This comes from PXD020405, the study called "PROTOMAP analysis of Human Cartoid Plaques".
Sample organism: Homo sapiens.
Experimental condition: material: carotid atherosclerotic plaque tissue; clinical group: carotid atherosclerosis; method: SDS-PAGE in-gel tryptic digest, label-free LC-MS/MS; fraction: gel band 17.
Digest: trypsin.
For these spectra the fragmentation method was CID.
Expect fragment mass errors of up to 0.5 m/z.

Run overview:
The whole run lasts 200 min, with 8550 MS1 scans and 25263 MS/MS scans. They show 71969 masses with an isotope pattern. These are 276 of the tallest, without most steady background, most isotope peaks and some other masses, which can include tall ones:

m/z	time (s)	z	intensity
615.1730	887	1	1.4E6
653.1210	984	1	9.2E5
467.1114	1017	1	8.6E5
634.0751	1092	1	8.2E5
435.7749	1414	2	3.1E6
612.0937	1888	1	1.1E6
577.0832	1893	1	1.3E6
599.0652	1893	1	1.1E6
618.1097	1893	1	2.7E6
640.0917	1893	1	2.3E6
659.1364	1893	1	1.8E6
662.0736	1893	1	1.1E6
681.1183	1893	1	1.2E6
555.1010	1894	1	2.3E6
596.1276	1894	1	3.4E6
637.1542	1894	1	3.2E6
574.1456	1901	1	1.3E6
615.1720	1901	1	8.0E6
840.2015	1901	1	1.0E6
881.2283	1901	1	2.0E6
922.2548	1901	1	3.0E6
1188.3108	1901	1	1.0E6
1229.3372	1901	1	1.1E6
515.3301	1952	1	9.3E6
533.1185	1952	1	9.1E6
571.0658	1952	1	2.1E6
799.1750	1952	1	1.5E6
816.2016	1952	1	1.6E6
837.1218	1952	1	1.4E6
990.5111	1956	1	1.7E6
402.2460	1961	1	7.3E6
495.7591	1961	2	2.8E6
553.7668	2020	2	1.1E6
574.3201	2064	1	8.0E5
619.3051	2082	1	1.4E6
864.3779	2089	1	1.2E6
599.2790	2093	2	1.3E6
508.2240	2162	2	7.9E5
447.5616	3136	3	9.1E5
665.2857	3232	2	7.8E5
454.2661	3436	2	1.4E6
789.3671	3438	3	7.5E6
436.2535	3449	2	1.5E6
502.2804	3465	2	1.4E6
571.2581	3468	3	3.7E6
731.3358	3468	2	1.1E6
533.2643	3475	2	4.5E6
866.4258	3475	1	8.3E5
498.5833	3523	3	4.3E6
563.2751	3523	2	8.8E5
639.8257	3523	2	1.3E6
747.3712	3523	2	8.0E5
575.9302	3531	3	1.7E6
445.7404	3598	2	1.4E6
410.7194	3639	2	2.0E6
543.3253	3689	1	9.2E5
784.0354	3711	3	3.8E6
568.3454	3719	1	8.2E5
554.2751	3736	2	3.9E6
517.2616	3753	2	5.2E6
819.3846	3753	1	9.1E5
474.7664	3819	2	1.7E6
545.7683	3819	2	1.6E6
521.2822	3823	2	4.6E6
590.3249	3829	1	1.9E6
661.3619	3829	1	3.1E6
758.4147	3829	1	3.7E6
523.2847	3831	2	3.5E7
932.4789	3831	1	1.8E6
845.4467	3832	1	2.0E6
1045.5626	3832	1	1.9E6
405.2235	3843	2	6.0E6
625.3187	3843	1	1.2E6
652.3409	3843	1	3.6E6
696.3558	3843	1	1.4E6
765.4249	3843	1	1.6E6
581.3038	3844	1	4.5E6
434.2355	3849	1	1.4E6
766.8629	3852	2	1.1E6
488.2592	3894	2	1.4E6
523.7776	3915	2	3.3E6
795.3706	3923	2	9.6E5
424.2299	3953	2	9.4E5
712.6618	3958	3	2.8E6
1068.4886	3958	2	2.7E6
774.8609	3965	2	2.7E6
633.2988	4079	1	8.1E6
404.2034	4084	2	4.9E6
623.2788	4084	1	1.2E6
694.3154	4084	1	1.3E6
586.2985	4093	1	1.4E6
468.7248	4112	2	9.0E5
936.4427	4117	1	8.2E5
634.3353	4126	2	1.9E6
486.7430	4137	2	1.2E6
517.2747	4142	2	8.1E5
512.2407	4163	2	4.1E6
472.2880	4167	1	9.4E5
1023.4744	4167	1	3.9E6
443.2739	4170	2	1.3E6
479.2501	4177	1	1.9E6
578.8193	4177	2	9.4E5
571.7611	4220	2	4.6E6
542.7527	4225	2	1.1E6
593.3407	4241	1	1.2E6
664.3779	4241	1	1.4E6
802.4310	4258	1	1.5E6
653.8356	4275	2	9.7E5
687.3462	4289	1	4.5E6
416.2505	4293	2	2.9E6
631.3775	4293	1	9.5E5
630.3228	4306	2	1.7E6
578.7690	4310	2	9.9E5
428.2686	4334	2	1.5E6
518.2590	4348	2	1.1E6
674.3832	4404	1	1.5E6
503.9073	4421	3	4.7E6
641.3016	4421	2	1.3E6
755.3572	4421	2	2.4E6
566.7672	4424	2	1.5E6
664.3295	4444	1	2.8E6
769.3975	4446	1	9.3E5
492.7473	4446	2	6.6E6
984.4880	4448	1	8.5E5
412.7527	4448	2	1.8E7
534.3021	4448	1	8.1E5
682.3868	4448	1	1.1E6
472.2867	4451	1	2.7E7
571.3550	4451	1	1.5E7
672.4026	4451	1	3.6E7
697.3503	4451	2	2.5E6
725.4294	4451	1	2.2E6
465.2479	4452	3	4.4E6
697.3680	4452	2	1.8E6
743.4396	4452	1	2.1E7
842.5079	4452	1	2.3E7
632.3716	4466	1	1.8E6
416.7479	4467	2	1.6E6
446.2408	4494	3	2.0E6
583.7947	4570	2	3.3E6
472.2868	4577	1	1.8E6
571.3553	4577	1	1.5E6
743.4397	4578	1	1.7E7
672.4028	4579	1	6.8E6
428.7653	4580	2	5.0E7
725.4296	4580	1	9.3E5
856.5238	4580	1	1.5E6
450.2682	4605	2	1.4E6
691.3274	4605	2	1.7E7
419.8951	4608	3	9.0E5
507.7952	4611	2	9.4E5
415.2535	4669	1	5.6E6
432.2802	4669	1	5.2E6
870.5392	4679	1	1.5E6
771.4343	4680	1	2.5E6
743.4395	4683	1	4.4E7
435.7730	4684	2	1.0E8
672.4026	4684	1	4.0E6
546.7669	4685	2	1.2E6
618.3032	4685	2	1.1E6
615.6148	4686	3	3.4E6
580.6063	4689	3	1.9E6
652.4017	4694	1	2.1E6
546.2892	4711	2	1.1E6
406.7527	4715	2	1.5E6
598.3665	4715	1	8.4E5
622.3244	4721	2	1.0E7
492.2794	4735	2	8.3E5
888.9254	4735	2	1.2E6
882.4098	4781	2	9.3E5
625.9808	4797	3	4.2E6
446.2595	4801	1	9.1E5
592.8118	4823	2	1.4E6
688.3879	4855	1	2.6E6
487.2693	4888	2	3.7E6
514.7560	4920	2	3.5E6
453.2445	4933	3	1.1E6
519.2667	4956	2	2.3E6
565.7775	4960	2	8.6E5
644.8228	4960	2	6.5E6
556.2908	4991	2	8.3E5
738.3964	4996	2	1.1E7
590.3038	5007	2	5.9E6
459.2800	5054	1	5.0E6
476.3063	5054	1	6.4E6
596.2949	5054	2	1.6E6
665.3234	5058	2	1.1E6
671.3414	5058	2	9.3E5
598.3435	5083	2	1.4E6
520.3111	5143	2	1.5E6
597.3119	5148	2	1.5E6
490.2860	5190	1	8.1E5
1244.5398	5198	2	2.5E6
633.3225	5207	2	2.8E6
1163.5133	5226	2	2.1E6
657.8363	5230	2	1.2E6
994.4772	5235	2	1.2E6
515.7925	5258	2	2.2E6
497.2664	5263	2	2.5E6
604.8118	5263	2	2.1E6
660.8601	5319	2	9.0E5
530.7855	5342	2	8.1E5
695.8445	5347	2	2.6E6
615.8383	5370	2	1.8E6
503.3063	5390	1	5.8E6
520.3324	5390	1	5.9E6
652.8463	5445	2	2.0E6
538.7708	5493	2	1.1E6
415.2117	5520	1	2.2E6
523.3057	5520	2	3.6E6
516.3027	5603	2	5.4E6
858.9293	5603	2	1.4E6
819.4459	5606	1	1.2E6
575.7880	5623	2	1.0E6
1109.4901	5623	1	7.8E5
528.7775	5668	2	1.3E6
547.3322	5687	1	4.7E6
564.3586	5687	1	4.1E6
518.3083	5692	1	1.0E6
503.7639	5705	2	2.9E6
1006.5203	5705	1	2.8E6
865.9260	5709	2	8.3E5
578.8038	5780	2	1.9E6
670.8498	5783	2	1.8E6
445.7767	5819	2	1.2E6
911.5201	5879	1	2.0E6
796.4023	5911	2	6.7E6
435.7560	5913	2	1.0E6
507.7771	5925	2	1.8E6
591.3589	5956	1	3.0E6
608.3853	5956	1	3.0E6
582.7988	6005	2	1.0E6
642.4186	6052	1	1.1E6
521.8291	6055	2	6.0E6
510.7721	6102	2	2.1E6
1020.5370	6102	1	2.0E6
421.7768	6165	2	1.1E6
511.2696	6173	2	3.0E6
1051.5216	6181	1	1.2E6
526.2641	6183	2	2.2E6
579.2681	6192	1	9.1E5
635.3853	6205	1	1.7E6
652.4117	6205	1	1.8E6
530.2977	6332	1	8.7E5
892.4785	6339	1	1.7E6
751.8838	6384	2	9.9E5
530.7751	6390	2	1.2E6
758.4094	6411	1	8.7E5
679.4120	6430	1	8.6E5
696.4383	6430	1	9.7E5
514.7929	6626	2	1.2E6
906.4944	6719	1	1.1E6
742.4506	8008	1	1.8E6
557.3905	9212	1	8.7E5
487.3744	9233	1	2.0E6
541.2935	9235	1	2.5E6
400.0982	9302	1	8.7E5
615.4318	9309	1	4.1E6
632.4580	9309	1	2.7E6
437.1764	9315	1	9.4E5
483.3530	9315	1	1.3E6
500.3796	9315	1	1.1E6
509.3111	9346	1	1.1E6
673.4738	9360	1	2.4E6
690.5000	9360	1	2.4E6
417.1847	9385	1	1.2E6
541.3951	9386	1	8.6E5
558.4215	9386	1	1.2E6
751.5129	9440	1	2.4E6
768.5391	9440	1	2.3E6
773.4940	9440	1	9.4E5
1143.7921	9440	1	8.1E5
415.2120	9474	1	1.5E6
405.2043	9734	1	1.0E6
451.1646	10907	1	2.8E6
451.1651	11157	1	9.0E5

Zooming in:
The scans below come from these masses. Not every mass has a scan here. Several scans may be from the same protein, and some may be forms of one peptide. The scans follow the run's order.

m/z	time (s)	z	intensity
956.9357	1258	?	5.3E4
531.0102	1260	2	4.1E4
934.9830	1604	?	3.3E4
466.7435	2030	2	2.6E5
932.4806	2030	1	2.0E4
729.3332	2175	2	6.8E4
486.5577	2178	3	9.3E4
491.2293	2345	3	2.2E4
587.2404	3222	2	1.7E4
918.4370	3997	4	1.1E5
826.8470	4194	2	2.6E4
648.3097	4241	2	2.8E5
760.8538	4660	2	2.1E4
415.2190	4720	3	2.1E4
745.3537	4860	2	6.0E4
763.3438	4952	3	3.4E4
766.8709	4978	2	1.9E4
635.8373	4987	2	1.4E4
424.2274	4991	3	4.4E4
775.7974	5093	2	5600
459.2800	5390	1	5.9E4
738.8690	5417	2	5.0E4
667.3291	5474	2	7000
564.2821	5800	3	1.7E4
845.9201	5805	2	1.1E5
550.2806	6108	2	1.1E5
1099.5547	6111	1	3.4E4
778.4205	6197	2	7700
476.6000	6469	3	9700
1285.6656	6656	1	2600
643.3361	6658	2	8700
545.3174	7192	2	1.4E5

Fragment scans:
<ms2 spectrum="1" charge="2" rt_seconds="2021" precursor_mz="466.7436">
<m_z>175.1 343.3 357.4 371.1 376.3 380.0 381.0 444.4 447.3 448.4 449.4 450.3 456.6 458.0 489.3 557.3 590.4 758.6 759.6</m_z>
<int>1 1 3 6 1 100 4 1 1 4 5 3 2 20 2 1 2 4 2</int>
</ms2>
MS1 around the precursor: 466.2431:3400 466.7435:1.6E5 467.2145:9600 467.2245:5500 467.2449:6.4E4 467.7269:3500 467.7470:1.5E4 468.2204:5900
Leading candidate: SSPATADKR
Certainty: fairly high
Protein: Protein Shroom3 (SHROOM3, Q8TF72)
Fragment matches: {"b4": 343.3, "y7 2+ or b8 2+": 380.0, "b5": 444.4, "precursor-H2O 2+": 458.0, "y5": 590.4}

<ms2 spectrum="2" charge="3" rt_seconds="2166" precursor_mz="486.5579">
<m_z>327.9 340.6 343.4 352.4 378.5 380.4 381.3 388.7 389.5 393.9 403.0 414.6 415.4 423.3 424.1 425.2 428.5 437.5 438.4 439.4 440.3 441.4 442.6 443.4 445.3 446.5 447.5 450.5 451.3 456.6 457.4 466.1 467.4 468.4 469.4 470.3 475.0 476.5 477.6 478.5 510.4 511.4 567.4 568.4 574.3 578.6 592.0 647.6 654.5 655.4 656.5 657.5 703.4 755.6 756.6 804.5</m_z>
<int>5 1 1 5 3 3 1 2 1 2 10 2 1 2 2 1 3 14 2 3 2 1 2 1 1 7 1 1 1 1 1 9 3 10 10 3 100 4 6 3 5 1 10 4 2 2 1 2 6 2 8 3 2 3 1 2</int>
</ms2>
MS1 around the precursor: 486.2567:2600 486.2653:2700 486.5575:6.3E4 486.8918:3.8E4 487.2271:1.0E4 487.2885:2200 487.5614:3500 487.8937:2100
Leading candidate: KGVC[Carbamidomethyl]EETSGAYEK
Certainty: high
Protein: Protein AMBP (AMBP, P02760)
Fragment matches: {"y6 2+": 327.9, "b6 2+": 352.4, "y7 2+": 378.5, "b7 2+": 403.0, "b8-H2O 2+": 437.5, "y3": 439.4, "b8 2+": 446.5, "b9-H2O 2+": 466.1, "b9 2+": 475.0, "y5": 567.4, "y5 iso1": 568.4, "y6": 654.5, "y6 iso1": 655.4, "b6": 703.4, "y7": 755.6, "y7 iso1": 756.6, "b7": 804.5}

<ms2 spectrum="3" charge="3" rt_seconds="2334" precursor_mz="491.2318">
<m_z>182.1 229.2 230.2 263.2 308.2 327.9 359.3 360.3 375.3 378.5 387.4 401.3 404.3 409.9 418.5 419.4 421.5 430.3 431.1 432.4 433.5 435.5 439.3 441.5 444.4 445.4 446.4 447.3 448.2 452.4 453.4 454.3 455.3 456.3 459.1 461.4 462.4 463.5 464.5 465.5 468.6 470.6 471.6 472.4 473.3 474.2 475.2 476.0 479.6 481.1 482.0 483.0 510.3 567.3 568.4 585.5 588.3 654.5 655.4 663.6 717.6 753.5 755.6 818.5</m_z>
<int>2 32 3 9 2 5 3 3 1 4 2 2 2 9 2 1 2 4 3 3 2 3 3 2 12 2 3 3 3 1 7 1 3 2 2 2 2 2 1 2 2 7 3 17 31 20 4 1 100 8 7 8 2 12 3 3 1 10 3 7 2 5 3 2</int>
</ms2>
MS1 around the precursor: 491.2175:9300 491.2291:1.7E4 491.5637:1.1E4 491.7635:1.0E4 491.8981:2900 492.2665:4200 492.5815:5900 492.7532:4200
Relative to scan 2, the neutral mass is about 14.02 Da heavier. Shared peaks include that scan's y3 and y5. Shifted by that mass, divided by the ion's charge: that scan's b6 2+ to 359.3, b7 2+ to 409.9, b8 2+ to 453.4.
Leading candidate: KGVC[Propionamide]EETSGAYEK
Certainty: low
Protein: Protein AMBP (AMBP, P02760), if the peptide is right
Fragment matches: {"b6 2+": 359.3, "b7 2+": 409.9, "y3": 439.3, "b8-H2O 2+": 444.4, "b8 2+": 453.4, "b4": 459.1, "y5": 567.3, "y5 iso1": 568.4, "y6 or b12-H2O 2+": 654.5}

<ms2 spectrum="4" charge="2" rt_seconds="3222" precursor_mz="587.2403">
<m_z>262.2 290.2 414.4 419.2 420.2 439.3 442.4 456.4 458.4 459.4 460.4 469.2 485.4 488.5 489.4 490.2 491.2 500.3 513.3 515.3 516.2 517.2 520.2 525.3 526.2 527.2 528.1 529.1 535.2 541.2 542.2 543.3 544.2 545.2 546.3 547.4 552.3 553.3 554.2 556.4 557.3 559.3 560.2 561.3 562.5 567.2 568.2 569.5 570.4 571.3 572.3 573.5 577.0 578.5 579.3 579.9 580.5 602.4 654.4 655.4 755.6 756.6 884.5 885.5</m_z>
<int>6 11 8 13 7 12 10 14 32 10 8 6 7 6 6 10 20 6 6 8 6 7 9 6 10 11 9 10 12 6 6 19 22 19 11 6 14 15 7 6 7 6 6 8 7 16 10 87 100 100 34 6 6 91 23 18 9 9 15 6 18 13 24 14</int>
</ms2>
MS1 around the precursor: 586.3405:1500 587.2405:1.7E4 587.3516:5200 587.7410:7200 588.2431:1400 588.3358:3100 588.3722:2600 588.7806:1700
Relative to scan 2, this peptide measures about 284.19 Da lighter. Recurring here: that scan's y3, y6 and y7. Moved by the same mass: scan 2's b6 to 419.2 (b3 here), b7 to 520.2 (b4 here).
Leading candidate: C[Carbamidomethyl]EETSGAYEK
Certainty: high
Protein: Protein AMBP (AMBP, P02760)
Fragment matches: {"a2": 262.2, "b2": 290.2, "b3": 419.2, "y3": 439.3, "b4": 520.2, "precursor-H2O 2+": 578.5, "y6": 654.4, "y6 iso1": 655.4, "y7": 755.6, "y8": 884.5, "y8 iso1": 885.5}

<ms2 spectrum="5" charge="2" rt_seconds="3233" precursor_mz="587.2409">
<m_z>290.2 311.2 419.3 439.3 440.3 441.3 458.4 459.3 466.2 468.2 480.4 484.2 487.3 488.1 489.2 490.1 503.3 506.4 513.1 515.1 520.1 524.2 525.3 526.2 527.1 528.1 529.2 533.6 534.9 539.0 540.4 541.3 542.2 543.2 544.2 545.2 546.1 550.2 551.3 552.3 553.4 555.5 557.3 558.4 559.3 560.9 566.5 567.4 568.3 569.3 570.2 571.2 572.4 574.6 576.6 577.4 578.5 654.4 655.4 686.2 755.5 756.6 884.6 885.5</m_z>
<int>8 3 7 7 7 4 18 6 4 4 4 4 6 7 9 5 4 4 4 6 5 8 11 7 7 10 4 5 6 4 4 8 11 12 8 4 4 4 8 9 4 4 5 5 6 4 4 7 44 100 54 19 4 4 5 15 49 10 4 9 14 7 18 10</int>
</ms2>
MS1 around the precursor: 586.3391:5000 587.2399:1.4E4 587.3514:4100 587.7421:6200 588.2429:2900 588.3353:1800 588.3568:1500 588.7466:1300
The same precursor as scan 4 and at about the same time. Shared peaks include that scan's b2, b3, y3, y6, y7 and y8.
Leading candidate: C[Carbamidomethyl]EETSGAYEK
Certainty: low
Protein: Protein AMBP (AMBP, P02760), if the peptide is right
Fragment matches: {"b2": 290.2, "b3": 419.3, "y3": 439.3, "y5": 567.4, "precursor-H2O 2+": 578.5, "y6": 654.4, "y6 iso1": 655.4, "y7": 755.5, "y7 iso1": 756.6, "y8": 884.6, "y8 iso1": 885.5}

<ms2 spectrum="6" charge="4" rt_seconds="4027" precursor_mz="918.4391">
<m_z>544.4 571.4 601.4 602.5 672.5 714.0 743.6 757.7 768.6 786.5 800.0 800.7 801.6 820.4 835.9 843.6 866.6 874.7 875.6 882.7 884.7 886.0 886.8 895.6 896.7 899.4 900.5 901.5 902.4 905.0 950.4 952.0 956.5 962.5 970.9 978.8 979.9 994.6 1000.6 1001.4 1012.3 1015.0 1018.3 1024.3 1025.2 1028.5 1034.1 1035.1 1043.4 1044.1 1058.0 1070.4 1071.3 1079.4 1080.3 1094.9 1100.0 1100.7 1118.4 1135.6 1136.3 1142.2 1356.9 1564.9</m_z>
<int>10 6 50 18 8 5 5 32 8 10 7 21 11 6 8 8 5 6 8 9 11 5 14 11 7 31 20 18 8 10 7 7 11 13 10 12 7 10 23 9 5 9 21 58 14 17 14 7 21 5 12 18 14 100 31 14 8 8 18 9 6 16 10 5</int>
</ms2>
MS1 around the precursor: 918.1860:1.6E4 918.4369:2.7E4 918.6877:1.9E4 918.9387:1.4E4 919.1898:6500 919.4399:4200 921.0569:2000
Leading candidate: unassigned

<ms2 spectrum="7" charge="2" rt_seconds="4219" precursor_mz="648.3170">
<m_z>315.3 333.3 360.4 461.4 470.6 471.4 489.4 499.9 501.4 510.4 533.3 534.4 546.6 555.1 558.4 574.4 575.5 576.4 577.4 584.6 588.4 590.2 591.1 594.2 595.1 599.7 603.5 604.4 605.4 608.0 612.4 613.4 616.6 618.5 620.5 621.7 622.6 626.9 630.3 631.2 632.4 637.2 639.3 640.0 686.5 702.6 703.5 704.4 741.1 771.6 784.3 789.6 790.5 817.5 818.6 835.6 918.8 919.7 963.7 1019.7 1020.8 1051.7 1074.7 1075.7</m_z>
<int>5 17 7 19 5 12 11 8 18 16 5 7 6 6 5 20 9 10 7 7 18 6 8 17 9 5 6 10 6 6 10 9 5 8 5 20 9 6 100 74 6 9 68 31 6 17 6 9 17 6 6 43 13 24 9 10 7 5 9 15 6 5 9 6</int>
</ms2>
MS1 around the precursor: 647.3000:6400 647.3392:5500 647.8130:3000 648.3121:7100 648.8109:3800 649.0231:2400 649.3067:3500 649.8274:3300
Leading candidate: YQ[Deamidated]GQDEKLWK
Certainty: low
Runners-up: YQGQ[Deamidated]DEKLWK, very low
Protein: Torsin-1A-interacting protein 1 (TOR1AIP1, Q5JTV8), if the peptide is right
Fragment matches under the best match: {"y2-H2O": 315.3, "y2": 333.3, "y4": 574.4, "y4 iso1": 575.5, "precursor-H2O 2+": 639.3, "y5-NH3": 686.5}

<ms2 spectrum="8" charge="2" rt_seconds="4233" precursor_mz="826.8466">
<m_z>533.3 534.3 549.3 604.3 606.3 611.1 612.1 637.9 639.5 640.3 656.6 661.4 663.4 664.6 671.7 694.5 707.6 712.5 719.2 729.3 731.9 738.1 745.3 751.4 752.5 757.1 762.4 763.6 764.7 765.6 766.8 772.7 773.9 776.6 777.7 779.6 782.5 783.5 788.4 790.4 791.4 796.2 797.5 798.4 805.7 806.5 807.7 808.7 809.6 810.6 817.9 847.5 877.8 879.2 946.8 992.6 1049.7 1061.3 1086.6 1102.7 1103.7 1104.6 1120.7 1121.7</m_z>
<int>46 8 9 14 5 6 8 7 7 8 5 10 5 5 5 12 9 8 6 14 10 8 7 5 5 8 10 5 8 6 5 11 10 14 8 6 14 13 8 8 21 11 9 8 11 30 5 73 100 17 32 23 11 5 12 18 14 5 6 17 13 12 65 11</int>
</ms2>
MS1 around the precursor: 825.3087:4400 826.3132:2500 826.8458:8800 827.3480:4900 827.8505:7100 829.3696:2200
Leading candidate: YC[Carbamidomethyl]PQGTVADGAPSGTGD
Certainty: high
Protein: Calponin-2 (CNN2, Q99439)
Fragment matches: {"y6": 533.3, "y6 iso1": 534.3, "b4": 549.3, "y7": 604.3, "b5": 606.3, "y8": 661.4, "b6": 707.6, "y9": 776.6, "y9 iso1": 777.7, "b7-H2O": 788.4, "b7": 806.5, "precursor-H2O 2+": 817.9, "y10": 847.5, "y11": 946.8, "b9": 992.6, "b10": 1049.7, "y13-H2O": 1086.6, "b11-H2O": 1102.7, "b11-H2O iso1": 1103.7, "b11": 1120.7, "b11 iso1": 1121.7}

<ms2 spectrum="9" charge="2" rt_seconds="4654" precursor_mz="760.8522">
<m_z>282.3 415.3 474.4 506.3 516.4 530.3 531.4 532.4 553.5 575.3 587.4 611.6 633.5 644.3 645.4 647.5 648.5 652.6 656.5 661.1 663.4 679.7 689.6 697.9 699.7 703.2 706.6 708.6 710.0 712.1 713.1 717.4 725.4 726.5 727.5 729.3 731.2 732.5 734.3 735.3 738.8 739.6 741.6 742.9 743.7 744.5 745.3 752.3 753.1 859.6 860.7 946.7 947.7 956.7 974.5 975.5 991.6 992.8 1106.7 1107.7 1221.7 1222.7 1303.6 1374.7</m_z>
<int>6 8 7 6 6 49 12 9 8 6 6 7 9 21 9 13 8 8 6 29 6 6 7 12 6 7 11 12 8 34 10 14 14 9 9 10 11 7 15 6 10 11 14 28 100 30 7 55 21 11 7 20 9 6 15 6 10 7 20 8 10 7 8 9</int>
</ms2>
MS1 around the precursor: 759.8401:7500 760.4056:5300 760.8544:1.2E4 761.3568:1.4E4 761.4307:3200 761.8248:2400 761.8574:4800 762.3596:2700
Leading candidate: LSVDC[Carbamidomethyl]STNNPSQAK
Certainty: high
Protein: Clusterin (CLU, P10909)
Fragment matches: {"b3-H2O": 282.3, "y5": 530.3, "y5 iso1": 531.4, "b5": 575.3, "y11 2+": 611.6, "y6 or b6-H2O": 644.3, "y12 2+": 661.1, "y7-NH3": 741.6, "precursor-H2O 2+": 752.3, "y8": 859.6, "y8 iso1": 860.7, "y9": 946.7, "y9 iso1": 947.7, "b9-NH3": 974.5, "b9-NH3 iso1": 975.5, "b9": 991.6, "b9 iso1": 992.8, "y10": 1106.7, "y10 iso1": 1107.7, "y11": 1221.7, "y11 iso1": 1222.7, "b13": 1374.7}

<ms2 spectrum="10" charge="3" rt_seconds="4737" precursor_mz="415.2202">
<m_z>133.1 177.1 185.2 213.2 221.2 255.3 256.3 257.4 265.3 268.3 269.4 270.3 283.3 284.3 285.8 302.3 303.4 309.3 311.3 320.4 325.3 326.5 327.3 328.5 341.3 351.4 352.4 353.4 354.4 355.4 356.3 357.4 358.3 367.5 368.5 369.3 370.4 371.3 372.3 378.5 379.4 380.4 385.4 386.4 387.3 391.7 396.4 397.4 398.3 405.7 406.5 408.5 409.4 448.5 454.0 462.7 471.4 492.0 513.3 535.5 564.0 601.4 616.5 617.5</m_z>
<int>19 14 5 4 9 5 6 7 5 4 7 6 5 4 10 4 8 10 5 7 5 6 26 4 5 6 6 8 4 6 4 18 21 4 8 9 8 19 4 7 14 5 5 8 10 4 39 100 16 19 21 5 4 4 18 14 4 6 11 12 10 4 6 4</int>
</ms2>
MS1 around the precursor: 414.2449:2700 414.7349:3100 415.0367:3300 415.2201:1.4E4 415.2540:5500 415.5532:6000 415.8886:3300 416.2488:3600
Leading candidate: no confident match

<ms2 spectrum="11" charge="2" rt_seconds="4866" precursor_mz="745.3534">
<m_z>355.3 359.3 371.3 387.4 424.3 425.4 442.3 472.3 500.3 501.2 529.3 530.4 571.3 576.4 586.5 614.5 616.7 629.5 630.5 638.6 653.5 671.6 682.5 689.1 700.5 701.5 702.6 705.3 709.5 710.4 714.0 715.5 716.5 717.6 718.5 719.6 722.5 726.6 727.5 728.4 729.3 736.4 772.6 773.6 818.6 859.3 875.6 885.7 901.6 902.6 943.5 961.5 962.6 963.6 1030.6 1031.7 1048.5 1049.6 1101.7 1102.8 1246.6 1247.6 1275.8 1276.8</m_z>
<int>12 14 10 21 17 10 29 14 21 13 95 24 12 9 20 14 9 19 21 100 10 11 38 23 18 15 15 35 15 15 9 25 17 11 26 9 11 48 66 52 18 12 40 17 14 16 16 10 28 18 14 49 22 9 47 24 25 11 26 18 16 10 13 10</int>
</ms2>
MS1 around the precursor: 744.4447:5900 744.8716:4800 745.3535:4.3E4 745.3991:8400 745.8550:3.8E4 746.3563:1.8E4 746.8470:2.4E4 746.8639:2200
Leading candidate: ITC[Propionamide]AEEGWSPTPK
Certainty: medium
Protein: Complement factor H-related protein 2 (CFHR2, P36980), if the peptide is right
Fragment matches: {"b3-H2O": 371.3, "y4-H2O": 424.3, "y4 or b4-H2O": 442.3, "y5": 529.3, "y5 iso1": 530.4, "b5-H2O": 571.3, "y11 2+": 638.6, "y12 2+": 689.1, "b6-H2O": 700.5, "y6": 715.5, "b6": 718.5, "b6 iso1": 719.6, "precursor-H2O 2+": 736.4, "y7": 772.6, "y7 iso1": 773.6, "y8": 901.6, "y8 iso1": 902.6, "b8-H2O": 943.5, "b8": 961.5, "b8 iso1": 962.6, "y9": 1030.6, "y9 iso1": 1031.7, "b9": 1048.5, "b9 iso1": 1049.6, "y10": 1101.7, "y10 iso1": 1102.8, "b11": 1246.6, "b11 iso1": 1247.6, "y11": 1275.8, "y11 iso1": 1276.8}

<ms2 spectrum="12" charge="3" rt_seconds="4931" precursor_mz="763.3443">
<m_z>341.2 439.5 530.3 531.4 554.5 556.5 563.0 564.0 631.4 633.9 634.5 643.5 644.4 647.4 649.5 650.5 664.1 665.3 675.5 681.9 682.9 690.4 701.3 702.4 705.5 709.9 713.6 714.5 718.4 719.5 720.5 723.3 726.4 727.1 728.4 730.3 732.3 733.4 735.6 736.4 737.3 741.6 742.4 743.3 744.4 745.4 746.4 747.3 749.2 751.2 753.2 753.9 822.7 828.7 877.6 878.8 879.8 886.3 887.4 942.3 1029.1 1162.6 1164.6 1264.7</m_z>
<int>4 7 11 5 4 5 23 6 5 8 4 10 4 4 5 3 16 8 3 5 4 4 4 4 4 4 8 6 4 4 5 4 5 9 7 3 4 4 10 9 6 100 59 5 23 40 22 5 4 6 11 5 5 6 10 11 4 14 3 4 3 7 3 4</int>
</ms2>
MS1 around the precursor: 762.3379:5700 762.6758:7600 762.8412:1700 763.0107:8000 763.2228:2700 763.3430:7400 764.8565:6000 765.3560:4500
Leading candidate: QMEKDETVSDC[Carbamidomethyl]SPHIAN[Deamidated]IGR
Certainty: low
Runners-up: Q[Deamidated]MEKDETVSDC[Carbamidomethyl]SPHIANIGR, very low
Protein: F-actin-capping protein subunit beta (CAPZB, P47756), if the peptide is right
Fragment matches under the best match: {"y10 2+": 563.0, "y12 2+": 664.1, "y13 2+": 713.6, "b6-NH3": 744.4, "b13-H2O 2+": 745.4, "y16-H2O 2+": 877.6, "y16 2+": 886.3, "b18 2+": 1029.1}

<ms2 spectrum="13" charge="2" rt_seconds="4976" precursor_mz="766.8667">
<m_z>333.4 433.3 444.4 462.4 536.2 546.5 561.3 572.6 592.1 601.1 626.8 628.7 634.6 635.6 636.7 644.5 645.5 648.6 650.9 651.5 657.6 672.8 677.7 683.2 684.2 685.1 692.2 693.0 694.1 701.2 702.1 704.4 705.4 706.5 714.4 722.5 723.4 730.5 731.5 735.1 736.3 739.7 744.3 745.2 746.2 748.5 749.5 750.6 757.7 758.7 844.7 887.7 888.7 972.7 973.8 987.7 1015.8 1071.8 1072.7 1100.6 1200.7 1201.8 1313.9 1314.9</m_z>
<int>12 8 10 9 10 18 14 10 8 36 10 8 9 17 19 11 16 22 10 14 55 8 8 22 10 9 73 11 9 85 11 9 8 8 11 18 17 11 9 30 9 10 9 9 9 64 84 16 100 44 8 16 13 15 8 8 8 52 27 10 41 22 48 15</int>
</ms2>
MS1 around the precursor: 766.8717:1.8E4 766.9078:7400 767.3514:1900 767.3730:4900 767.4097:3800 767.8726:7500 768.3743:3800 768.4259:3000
Leading candidate: IHSGSFQSQVELSN
Certainty: fairly high
Protein: Apolipoprotein B-100 (APOB, P04114)
Fragment matches: {"y3": 333.4, "y4": 462.4, "y5": 561.3, "b11 2+": 601.1, "b12 2+": 657.6, "b13 2+": 701.2, "b7-H2O": 739.7, "b8": 844.7, "b9": 972.7, "b9 iso1": 973.8, "b10": 1071.8, "b10 iso1": 1072.7, "b11": 1200.7, "b11 iso1": 1201.8, "b12": 1313.9, "b12 iso1": 1314.9}

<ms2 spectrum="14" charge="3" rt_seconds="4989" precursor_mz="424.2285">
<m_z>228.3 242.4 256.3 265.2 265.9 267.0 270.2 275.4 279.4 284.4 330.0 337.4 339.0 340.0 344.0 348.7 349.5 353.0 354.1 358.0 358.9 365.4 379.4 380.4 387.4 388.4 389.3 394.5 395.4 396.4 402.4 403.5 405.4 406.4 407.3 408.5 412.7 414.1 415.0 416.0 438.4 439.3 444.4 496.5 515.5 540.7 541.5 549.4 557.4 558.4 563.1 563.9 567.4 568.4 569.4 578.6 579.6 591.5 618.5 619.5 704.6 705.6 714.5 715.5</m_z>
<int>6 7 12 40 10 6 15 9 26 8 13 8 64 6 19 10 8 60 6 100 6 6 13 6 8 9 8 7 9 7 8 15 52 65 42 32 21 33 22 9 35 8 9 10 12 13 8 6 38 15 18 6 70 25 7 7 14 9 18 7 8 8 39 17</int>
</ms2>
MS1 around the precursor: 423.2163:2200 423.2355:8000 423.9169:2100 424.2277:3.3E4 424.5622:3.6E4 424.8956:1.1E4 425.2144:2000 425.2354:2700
Leading candidate: LQDVTFSSFVK
Certainty: fairly high
Protein: Fibrocystin (PKHD1, P08F94)
Fragment matches: {"y2-H2O": 228.3, "b2": 242.4, "b5 2+": 279.4, "y5 2+": 284.4, "b6 2+": 353.0, "y6 2+": 358.0, "y9 2+": 515.5, "b5": 557.4, "b5 iso1": 558.4, "b10 2+": 563.1, "y5": 567.4, "y5 iso1": 568.4, "y10 2+": 579.6, "b6": 704.6, "y6": 714.5, "y6 iso1": 715.5}

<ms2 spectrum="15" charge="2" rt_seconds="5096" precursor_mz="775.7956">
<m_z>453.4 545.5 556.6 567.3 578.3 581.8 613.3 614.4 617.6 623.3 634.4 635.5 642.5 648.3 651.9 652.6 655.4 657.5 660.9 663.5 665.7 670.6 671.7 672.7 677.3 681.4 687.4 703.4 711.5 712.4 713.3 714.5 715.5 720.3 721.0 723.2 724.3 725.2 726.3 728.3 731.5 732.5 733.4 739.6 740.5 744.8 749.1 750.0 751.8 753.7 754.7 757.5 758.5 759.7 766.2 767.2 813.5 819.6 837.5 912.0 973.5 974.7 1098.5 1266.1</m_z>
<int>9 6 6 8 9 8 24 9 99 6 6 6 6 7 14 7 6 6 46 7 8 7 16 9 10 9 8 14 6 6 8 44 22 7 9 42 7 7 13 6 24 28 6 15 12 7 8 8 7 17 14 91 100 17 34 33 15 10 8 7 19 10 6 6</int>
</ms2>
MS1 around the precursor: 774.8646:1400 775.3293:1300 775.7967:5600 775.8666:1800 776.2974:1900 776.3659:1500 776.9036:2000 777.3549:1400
Leading candidate: DDSPYC[Carbamidomethyl]VTC[Carbamidomethyl]YDR
Certainty: high
Protein: Four and a half LIM domains protein 5 (FHL5, Q5TD97)
Fragment matches: {"y3": 453.4, "b5": 578.3, "y4": 613.3, "y4 iso1": 614.4, "y9 2+": 617.6, "y10 2+": 660.9, "y5": 714.5, "y5 iso1": 715.5, "b6-H2O": 720.3, "y6": 813.5, "b7": 837.5, "y7": 973.5, "b9": 1098.5}

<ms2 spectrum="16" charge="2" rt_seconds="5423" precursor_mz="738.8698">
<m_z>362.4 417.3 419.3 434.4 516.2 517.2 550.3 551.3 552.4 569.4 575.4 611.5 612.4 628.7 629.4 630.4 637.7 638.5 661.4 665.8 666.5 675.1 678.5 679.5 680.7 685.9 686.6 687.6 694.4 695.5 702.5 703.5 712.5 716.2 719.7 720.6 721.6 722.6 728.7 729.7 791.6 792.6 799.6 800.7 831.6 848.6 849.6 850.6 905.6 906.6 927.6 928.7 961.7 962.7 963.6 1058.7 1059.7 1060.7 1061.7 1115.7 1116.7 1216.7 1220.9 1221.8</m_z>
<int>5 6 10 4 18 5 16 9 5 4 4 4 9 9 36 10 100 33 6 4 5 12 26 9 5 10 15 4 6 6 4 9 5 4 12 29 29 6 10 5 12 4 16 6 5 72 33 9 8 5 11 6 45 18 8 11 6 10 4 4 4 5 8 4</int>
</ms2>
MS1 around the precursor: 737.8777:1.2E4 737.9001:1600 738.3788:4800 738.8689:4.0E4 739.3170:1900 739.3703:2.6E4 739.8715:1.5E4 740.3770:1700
Leading candidate: AGQC[Carbamidomethyl]VIGLQMGTNK
Certainty: high
Protein: Calponin-2 (CNN2, Q99439)
Fragment matches: {"y3": 362.4, "b4": 417.3, "y4": 419.3, "b5": 516.2, "b5 iso1": 517.2, "y5": 550.3, "b6-H2O": 611.5, "b6-NH3": 612.4, "b6": 629.4, "b6 iso1": 630.4, "y6-NH3": 661.4, "y12 2+": 675.1, "y6": 678.5, "y6 iso1": 679.5, "b7": 686.6, "b7 iso1": 687.6, "y13 2+": 703.5, "y7": 791.6, "y7 iso1": 792.6, "b8": 799.6, "b8 iso1": 800.7, "y8-NH3": 831.6, "y8": 848.6, "y8 iso1": 849.6, "b9": 927.6, "b9 iso1": 928.7, "y9": 961.7, "y9 iso1": 962.7, "b10": 1058.7, "b10 iso1": 1059.7, "y10": 1060.7, "y10 iso1": 1061.7, "b11": 1115.7, "b12": 1216.7, "y11": 1220.9, "y11 iso1": 1221.8}

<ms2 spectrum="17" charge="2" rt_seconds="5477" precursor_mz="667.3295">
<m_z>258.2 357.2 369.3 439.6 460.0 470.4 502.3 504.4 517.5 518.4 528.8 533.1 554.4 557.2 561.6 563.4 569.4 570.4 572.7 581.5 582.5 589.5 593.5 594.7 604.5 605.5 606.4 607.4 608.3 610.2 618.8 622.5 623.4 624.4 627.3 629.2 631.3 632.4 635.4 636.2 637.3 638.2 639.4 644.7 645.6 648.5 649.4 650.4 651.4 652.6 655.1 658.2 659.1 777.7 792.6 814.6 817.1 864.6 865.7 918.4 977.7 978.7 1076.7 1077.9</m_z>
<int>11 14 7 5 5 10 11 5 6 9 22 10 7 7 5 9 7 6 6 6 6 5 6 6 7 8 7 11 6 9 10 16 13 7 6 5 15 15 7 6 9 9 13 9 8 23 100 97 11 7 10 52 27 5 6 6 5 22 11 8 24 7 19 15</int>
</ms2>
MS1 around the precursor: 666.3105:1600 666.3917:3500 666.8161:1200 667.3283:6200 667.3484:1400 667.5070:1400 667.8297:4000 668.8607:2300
Leading candidate: PC[Carbamidomethyl]VISQEIMEK
Certainty: high
Protein: Complement factor H-related protein 2 (CFHR2, P36980)
Fragment matches: {"b2": 258.2, "b3": 357.2, "b4": 470.4, "y4-H2O": 502.3, "y5": 649.4, "precursor-H2O 2+": 658.2, "b7": 814.6, "y7": 864.6, "y7 iso1": 865.7, "y8": 977.7, "y8 iso1": 978.7, "y9": 1076.7, "y9 iso1": 1077.9}

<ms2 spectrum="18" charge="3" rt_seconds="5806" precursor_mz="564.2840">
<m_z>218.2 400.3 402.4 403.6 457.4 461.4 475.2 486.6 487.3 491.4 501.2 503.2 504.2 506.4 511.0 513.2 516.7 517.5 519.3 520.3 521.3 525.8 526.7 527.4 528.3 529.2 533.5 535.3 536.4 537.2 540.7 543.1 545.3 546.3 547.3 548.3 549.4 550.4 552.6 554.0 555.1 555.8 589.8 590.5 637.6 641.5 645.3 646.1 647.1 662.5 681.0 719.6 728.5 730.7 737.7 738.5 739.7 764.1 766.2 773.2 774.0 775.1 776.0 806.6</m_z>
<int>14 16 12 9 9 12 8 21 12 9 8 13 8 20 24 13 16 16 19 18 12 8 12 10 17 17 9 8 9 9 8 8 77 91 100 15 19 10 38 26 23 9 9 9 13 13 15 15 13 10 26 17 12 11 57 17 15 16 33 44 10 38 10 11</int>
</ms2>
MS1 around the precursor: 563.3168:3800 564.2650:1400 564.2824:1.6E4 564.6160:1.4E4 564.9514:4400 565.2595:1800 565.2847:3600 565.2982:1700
Leading candidate: AAAGELQEDSGLM[Oxidation]ALAK
Certainty: high
Protein: EF-hand domain-containing protein D1 (EFHD1, Q9BUP0)
Fragment matches: {"y2": 218.2, "b5": 400.3, "y4": 402.4, "y9 2+": 461.4, "b6": 513.2, "y10 2+": 525.8, "y5": 549.4, "b7": 641.5, "y6": 662.5, "b14 2+": 681.0, "y7": 719.6, "b15 2+": 737.7, "b16 2+": 773.2, "y15 2+": 775.1, "y8": 806.6}

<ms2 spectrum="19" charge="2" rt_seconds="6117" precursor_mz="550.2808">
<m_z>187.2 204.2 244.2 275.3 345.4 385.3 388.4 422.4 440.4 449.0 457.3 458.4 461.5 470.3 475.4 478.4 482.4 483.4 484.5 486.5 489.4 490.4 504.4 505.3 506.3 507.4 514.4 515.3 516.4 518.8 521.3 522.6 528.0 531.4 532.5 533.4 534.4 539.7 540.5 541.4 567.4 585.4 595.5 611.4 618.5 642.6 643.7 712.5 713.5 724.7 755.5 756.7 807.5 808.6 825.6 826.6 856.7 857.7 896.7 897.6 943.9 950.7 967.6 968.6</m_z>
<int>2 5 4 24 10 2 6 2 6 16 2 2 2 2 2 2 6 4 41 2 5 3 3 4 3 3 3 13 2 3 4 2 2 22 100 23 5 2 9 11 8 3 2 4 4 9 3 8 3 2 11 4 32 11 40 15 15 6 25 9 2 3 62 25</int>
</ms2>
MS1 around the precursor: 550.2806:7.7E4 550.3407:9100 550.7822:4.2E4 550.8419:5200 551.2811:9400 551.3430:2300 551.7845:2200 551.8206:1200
Leading candidate: WGTLHETQK
Certainty: high
Protein: Inositol 1,4,5-trisphosphate receptor-interacting protein-like 1 (ITPRIPL1, Q6GPH6)
Fragment matches: {"b2": 244.2, "y2": 275.3, "b3": 345.4, "b4-H2O": 440.4, "b4": 458.4, "y4": 505.3, "precursor-H2O 2+": 541.4, "b5": 595.5, "y5": 642.6, "y5 iso1": 643.7, "b6": 724.7, "y6": 755.5, "y6 iso1": 756.7, "b7-H2O": 807.5, "b7-H2O iso1": 808.6, "b7": 825.6, "b7 iso1": 826.6, "y7": 856.7, "y7 iso1": 857.7, "y8-NH3": 896.7, "y8-NH3 iso1": 897.6}

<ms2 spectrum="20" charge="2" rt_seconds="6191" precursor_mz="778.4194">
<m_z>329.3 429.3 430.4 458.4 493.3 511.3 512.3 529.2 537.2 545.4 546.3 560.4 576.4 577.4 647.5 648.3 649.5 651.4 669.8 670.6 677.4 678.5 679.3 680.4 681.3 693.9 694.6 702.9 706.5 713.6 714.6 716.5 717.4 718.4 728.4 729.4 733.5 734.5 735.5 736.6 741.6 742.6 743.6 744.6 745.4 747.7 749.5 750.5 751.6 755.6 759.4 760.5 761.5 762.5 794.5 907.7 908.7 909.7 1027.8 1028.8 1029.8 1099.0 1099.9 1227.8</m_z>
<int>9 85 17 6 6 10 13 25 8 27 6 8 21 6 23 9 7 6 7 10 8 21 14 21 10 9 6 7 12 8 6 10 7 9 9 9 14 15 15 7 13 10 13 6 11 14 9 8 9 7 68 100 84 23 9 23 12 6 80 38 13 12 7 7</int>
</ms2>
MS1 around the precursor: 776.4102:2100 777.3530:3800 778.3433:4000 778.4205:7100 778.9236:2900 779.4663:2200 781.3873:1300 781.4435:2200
Leading candidate: SIQEAPVSEDLVIR
Certainty: fairly high
Protein: Torsin-1A-interacting protein 1 (TOR1AIP1, Q5JTV8)
Fragment matches: {"b3": 329.3, "b4": 458.4, "b5-H2O": 511.3, "b5-NH3": 512.3, "b5": 529.2, "y12 2+": 678.5, "b8-H2O": 794.5, "y9": 1027.8, "y9 iso1": 1028.8, "y11": 1227.8}

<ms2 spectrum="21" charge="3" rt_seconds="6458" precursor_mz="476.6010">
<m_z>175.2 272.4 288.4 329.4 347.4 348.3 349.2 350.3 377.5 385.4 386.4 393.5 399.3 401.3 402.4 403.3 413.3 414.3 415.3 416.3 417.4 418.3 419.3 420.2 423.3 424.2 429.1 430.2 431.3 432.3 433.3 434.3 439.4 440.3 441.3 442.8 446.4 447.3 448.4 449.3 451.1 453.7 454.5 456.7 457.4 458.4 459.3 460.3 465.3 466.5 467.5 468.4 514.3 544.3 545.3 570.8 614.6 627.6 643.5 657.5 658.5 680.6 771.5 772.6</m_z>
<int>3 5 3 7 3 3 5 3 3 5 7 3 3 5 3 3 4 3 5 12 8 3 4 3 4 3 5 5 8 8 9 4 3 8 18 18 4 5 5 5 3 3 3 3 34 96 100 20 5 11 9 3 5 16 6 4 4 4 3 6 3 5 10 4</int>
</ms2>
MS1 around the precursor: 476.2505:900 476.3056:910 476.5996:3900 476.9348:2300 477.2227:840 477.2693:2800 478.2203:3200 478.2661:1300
Leading candidate: GTEQELIGLLQAR
Certainty: low
Protein: Synaptonemal complex protein 1 (SYCP1, Q15431), if the peptide is right
Fragment matches: {"y1": 175.2, "b4": 416.3, "y8 2+": 442.8, "y6": 657.5, "b7": 771.5, "b7 iso1": 772.6}

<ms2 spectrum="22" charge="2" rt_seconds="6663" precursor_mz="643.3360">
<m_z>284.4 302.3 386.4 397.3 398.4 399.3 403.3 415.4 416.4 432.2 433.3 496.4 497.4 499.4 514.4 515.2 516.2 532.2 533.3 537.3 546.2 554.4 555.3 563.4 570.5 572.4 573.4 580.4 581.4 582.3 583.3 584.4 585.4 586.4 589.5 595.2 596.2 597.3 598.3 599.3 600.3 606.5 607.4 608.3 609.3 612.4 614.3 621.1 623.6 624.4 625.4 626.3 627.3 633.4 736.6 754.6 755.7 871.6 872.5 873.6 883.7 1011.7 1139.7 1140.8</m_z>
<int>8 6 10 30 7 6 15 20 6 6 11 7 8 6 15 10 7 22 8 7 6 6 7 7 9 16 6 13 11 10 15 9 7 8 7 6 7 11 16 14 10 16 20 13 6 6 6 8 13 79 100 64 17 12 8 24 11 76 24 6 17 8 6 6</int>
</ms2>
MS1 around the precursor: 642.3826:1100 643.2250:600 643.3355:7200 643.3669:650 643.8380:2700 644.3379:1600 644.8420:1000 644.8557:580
Leading candidate: TLSLPELEQQQ
Certainty: high
Protein: Apolipoprotein A-IV (APOA4, P06727)
Fragment matches: {"b3-H2O": 284.4, "b3": 302.3, "y3-NH3": 386.4, "b4-H2O": 397.3, "b4-H2O iso1": 398.4, "y3": 403.3, "b4": 415.4, "b4 iso1": 416.4, "y4-H2O": 514.4, "y4": 532.2, "y4 iso1": 533.3, "b6-H2O": 623.6, "b7-H2O": 736.6, "b7": 754.6, "b7 iso1": 755.7, "y7": 871.6, "y7 iso1": 872.5, "b8": 883.7, "b9": 1011.7, "b10": 1139.7}

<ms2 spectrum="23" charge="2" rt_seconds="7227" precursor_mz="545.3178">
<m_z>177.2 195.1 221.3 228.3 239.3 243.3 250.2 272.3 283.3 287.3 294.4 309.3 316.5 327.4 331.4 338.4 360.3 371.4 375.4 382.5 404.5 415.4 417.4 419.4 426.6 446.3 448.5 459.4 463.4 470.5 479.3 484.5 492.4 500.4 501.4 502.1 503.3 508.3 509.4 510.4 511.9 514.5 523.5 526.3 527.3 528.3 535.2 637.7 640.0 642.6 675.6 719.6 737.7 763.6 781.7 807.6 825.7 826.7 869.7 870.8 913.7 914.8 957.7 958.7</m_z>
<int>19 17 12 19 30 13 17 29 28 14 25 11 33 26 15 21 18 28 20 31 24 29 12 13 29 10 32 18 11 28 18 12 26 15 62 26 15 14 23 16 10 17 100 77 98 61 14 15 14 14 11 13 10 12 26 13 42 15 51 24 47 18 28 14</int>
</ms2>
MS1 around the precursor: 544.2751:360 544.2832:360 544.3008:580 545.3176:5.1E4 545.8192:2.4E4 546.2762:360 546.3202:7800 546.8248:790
Leading candidate: no reliable match

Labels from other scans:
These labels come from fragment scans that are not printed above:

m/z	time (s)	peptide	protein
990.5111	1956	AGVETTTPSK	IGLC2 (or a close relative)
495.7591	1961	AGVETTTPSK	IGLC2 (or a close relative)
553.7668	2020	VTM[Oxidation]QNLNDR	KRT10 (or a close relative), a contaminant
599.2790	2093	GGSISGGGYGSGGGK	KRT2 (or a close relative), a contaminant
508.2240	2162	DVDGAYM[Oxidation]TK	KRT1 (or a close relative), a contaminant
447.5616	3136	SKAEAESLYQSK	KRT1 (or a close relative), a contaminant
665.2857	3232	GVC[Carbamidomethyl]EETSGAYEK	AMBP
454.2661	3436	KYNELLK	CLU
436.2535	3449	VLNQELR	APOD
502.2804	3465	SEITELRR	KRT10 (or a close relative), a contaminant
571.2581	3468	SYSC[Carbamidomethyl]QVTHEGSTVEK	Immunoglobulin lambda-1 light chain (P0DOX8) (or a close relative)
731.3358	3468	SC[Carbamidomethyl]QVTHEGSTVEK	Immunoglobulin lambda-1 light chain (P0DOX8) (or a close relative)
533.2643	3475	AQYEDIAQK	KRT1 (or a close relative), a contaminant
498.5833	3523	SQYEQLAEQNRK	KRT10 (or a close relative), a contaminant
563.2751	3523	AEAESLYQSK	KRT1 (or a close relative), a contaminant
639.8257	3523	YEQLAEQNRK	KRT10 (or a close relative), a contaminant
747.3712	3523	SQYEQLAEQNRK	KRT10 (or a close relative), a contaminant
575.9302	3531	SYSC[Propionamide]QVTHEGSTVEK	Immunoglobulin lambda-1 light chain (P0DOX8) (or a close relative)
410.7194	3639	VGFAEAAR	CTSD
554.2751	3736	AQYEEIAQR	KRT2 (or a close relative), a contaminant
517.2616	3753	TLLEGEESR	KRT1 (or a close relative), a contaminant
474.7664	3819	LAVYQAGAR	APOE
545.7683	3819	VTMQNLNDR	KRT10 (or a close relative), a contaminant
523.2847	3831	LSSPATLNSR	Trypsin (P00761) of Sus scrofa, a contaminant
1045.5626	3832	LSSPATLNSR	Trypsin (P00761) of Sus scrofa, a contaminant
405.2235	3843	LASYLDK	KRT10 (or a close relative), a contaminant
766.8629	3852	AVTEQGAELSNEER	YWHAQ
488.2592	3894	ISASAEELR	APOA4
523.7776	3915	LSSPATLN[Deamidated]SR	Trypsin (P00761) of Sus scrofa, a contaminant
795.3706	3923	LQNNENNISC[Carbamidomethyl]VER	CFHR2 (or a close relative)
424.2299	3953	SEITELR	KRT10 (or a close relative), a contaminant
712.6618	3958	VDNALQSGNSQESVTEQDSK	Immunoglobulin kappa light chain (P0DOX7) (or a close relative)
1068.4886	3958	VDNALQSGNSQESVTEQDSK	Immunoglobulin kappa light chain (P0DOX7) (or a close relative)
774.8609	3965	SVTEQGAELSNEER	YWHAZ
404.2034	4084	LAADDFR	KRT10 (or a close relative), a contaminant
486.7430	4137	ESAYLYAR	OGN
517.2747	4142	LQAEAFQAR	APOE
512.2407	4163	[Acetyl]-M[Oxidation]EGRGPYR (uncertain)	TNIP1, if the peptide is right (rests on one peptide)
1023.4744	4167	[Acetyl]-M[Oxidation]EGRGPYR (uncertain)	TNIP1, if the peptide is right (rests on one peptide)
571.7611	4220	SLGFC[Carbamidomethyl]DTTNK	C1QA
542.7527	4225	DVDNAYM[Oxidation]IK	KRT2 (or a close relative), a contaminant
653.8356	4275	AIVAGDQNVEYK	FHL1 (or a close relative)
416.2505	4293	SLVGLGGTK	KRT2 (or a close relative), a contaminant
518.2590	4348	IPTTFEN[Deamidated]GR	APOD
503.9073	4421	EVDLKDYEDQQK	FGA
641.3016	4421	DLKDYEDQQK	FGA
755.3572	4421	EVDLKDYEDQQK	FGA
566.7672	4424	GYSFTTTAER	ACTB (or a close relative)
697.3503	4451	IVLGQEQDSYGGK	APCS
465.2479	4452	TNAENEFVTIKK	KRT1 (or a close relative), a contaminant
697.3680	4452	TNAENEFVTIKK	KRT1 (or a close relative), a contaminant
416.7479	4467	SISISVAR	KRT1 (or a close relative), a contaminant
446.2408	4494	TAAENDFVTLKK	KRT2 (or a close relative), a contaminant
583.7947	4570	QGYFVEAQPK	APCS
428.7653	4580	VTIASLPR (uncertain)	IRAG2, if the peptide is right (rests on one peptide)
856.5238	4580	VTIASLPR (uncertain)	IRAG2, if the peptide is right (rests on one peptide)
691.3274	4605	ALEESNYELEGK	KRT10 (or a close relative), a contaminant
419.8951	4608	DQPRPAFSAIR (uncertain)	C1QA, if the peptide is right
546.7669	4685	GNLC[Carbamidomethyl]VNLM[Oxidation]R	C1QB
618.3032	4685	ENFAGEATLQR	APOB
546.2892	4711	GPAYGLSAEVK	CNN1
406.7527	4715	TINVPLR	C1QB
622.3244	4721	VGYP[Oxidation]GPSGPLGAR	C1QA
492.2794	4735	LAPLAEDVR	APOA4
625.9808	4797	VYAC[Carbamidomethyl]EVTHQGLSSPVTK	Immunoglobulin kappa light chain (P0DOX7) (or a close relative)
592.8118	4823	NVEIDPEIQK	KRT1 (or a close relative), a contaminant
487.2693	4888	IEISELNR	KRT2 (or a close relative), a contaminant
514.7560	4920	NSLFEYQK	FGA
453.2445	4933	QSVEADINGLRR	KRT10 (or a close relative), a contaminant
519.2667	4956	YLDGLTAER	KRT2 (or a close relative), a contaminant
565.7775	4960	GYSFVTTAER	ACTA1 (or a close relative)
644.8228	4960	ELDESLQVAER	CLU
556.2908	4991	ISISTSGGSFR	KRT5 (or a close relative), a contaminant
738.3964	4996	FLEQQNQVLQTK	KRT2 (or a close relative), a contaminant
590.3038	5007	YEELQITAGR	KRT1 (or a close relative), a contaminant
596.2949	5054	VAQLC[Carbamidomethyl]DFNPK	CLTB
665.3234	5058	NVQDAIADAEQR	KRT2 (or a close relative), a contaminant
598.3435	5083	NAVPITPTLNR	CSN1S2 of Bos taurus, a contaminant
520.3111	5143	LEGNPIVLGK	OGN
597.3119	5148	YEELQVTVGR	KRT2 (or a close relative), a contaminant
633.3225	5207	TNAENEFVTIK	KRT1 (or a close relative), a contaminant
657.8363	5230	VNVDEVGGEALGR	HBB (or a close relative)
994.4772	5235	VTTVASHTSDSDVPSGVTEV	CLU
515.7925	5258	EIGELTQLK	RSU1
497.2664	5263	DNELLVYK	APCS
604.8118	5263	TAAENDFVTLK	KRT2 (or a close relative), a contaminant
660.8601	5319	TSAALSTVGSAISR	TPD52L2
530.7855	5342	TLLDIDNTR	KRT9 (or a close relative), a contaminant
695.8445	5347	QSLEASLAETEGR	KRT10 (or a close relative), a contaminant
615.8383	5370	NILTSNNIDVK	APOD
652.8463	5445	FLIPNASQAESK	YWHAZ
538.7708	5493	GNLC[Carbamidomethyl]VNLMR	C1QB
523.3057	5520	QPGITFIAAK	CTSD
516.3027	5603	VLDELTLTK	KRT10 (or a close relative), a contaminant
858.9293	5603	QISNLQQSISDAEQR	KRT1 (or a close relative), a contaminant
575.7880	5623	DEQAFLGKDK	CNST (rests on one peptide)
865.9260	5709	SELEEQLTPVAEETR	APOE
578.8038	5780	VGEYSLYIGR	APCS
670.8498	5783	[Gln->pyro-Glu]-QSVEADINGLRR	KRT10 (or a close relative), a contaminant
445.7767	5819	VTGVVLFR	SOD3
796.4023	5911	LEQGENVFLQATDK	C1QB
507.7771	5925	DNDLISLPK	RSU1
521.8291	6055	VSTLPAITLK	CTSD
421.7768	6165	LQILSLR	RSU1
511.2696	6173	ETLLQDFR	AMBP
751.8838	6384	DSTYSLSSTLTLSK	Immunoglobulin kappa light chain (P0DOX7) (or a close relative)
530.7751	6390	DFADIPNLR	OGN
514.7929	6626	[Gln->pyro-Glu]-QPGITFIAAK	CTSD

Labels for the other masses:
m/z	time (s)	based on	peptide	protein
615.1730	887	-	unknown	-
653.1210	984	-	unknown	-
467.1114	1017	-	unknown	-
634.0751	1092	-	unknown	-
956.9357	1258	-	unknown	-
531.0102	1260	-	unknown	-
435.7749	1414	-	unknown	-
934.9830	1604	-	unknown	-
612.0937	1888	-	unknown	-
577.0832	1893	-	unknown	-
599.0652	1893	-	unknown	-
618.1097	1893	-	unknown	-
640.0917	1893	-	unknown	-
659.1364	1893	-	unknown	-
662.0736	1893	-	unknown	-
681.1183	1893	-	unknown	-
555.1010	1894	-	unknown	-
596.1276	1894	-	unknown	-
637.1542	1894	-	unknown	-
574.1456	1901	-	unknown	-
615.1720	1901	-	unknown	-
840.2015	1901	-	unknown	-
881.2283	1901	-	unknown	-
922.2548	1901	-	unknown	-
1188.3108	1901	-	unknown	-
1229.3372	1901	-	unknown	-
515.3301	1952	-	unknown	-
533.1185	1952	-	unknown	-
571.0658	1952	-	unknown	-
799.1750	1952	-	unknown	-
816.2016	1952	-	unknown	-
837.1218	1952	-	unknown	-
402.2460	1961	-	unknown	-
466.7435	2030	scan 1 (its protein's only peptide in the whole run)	SSPATADKR	SHROOM3 (rests on one peptide)
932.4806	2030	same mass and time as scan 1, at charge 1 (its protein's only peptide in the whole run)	SSPATADKR	SHROOM3 (rests on one peptide)
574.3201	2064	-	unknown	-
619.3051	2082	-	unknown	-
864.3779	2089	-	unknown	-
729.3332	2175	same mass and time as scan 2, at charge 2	KGVC[Carbamidomethyl]EETSGAYEK	AMBP
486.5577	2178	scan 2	KGVC[Carbamidomethyl]EETSGAYEK	AMBP
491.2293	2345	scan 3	KGVC[Propionamide]EETSGAYEK (uncertain)	AMBP, if the peptide is right
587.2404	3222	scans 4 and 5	C[Carbamidomethyl]EETSGAYEK	AMBP
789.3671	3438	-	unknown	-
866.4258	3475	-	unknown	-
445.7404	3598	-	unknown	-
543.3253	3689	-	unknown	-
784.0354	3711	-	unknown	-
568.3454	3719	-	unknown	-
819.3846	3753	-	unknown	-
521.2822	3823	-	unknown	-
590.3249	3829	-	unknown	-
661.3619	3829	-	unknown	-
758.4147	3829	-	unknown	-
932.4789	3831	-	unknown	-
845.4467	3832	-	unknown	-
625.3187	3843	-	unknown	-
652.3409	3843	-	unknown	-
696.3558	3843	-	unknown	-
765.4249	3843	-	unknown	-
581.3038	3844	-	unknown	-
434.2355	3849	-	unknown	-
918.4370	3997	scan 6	unknown	-
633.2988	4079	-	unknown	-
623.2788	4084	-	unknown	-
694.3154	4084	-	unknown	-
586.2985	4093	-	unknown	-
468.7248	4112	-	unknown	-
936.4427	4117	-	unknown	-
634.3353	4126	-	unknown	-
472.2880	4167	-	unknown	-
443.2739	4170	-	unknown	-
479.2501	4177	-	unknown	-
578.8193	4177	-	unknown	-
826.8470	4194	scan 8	YC[Carbamidomethyl]PQGTVADGAPSGTGD	CNN2
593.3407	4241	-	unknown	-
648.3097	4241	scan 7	YQ[Deamidated]GQDEKLWK (uncertain)	TOR1AIP1, if the peptide is right
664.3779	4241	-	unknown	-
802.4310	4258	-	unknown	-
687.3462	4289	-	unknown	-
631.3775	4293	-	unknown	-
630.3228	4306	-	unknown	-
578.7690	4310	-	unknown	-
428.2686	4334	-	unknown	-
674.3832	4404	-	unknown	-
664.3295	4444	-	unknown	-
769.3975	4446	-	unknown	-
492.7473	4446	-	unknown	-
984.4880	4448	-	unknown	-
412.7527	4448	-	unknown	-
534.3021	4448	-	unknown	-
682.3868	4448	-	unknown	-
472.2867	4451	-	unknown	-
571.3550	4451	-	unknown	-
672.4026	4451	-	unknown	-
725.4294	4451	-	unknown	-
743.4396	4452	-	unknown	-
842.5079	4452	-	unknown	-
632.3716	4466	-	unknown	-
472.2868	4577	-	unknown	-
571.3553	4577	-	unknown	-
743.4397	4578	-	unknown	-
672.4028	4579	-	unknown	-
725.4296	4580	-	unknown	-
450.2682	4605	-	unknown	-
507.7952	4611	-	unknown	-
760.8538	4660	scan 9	LSVDC[Carbamidomethyl]STNNPSQAK	CLU
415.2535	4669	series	probably an ethoxylated polymer, one of a series 44.026 Da apart in neutral mass	-
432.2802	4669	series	probably an ethoxylated polymer, one of a series 44.026 Da apart in neutral mass	-
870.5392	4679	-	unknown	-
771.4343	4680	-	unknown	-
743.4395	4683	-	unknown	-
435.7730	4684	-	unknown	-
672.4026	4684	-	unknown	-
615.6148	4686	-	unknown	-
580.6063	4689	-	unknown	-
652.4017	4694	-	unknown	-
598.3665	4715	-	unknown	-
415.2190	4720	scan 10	unknown	-
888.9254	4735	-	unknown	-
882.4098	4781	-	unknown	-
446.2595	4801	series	probably an ethoxylated polymer, one of a series 44.026 Da apart in neutral mass	-
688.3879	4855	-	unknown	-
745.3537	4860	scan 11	ITC[Propionamide]AEEGWSPTPK (uncertain)	CFHR2, if the peptide is right
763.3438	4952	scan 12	QMEKDETVSDC[Carbamidomethyl]SPHIAN[Deamidated]IGR (only a guess)	CAPZB, if the peptide is right
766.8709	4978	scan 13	IHSGSFQSQVELSN	APOB
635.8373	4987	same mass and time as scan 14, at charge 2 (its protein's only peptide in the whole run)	LQDVTFSSFVK	PKHD1 (rests on one peptide)
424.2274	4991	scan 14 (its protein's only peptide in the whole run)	LQDVTFSSFVK	PKHD1 (rests on one peptide)
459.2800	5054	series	probably an ethoxylated polymer, one of a series 44.026 Da apart in neutral mass	-
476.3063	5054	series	probably an ethoxylated polymer, one of a series 44.026 Da apart in neutral mass	-
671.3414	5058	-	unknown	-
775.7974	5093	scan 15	DDSPYC[Carbamidomethyl]VTC[Carbamidomethyl]YDR	FHL5
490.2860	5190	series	probably an ethoxylated polymer, one of a series 44.026 Da apart in neutral mass	-
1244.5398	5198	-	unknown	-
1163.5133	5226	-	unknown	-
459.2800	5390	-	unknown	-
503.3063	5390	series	probably an ethoxylated polymer, one of a series 44.026 Da apart in neutral mass	-
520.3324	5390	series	probably an ethoxylated polymer, one of a series 44.026 Da apart in neutral mass	-
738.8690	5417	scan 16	AGQC[Carbamidomethyl]VIGLQMGTNK	CNN2
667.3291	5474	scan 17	PC[Carbamidomethyl]VISQEIMEK	CFHR2
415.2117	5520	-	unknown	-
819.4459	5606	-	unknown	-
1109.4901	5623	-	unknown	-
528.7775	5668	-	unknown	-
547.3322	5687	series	probably an ethoxylated polymer, one of a series 44.026 Da apart in neutral mass	-
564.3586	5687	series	probably an ethoxylated polymer, one of a series 44.026 Da apart in neutral mass	-
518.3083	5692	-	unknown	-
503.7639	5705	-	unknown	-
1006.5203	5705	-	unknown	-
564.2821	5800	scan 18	AAAGELQEDSGLM[Oxidation]ALAK	EFHD1
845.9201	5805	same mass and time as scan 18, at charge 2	AAAGELQEDSGLM[Oxidation]ALAK	EFHD1
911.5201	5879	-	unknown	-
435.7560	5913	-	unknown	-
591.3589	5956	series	probably an ethoxylated polymer, one of a series 44.026 Da apart in neutral mass	-
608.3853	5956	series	probably an ethoxylated polymer, one of a series 44.026 Da apart in neutral mass	-
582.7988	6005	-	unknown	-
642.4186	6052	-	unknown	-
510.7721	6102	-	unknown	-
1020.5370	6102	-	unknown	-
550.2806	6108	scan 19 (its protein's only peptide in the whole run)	WGTLHETQK	ITPRIPL1 (rests on one peptide)
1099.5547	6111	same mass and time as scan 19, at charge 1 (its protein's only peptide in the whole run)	WGTLHETQK	ITPRIPL1 (rests on one peptide)
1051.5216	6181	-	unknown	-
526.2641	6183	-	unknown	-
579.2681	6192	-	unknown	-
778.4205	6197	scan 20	SIQEAPVSEDLVIR	TOR1AIP1
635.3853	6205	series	probably an ethoxylated polymer, one of a series 44.026 Da apart in neutral mass	-
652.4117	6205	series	probably an ethoxylated polymer, one of a series 44.026 Da apart in neutral mass	-
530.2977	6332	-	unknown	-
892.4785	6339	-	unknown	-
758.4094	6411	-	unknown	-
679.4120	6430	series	probably an ethoxylated polymer, one of a series 44.026 Da apart in neutral mass	-
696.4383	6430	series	probably an ethoxylated polymer, one of a series 44.026 Da apart in neutral mass	-
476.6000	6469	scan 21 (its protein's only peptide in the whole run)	GTEQELIGLLQAR (uncertain)	SYCP1, if the peptide is right (rests on one peptide)
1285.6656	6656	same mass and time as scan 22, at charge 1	TLSLPELEQQQ	APOA4
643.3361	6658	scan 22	TLSLPELEQQQ	APOA4
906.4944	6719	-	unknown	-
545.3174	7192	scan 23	unknown	-
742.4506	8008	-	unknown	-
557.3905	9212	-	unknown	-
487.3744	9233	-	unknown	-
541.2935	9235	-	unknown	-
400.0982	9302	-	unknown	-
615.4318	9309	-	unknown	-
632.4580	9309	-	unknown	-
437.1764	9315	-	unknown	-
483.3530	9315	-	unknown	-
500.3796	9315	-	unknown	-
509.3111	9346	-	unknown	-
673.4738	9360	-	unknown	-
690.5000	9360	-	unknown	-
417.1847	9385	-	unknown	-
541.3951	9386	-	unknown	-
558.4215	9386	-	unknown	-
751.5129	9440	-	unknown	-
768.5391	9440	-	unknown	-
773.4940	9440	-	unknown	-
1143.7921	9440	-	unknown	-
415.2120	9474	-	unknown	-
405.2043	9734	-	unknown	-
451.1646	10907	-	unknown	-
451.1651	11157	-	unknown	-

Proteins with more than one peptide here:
- Scans 2 and 4: 2 peptides of Protein AMBP (AMBP, P02760). These scans cover residues 88-100 of its 352 residues. Scans 3 and 5 may belong here too.
- Scans 8 and 16: 2 peptides of Calponin-2 (CNN2, Q99439). These scans cover residues 161-174 and 273-289 of its 309 residues.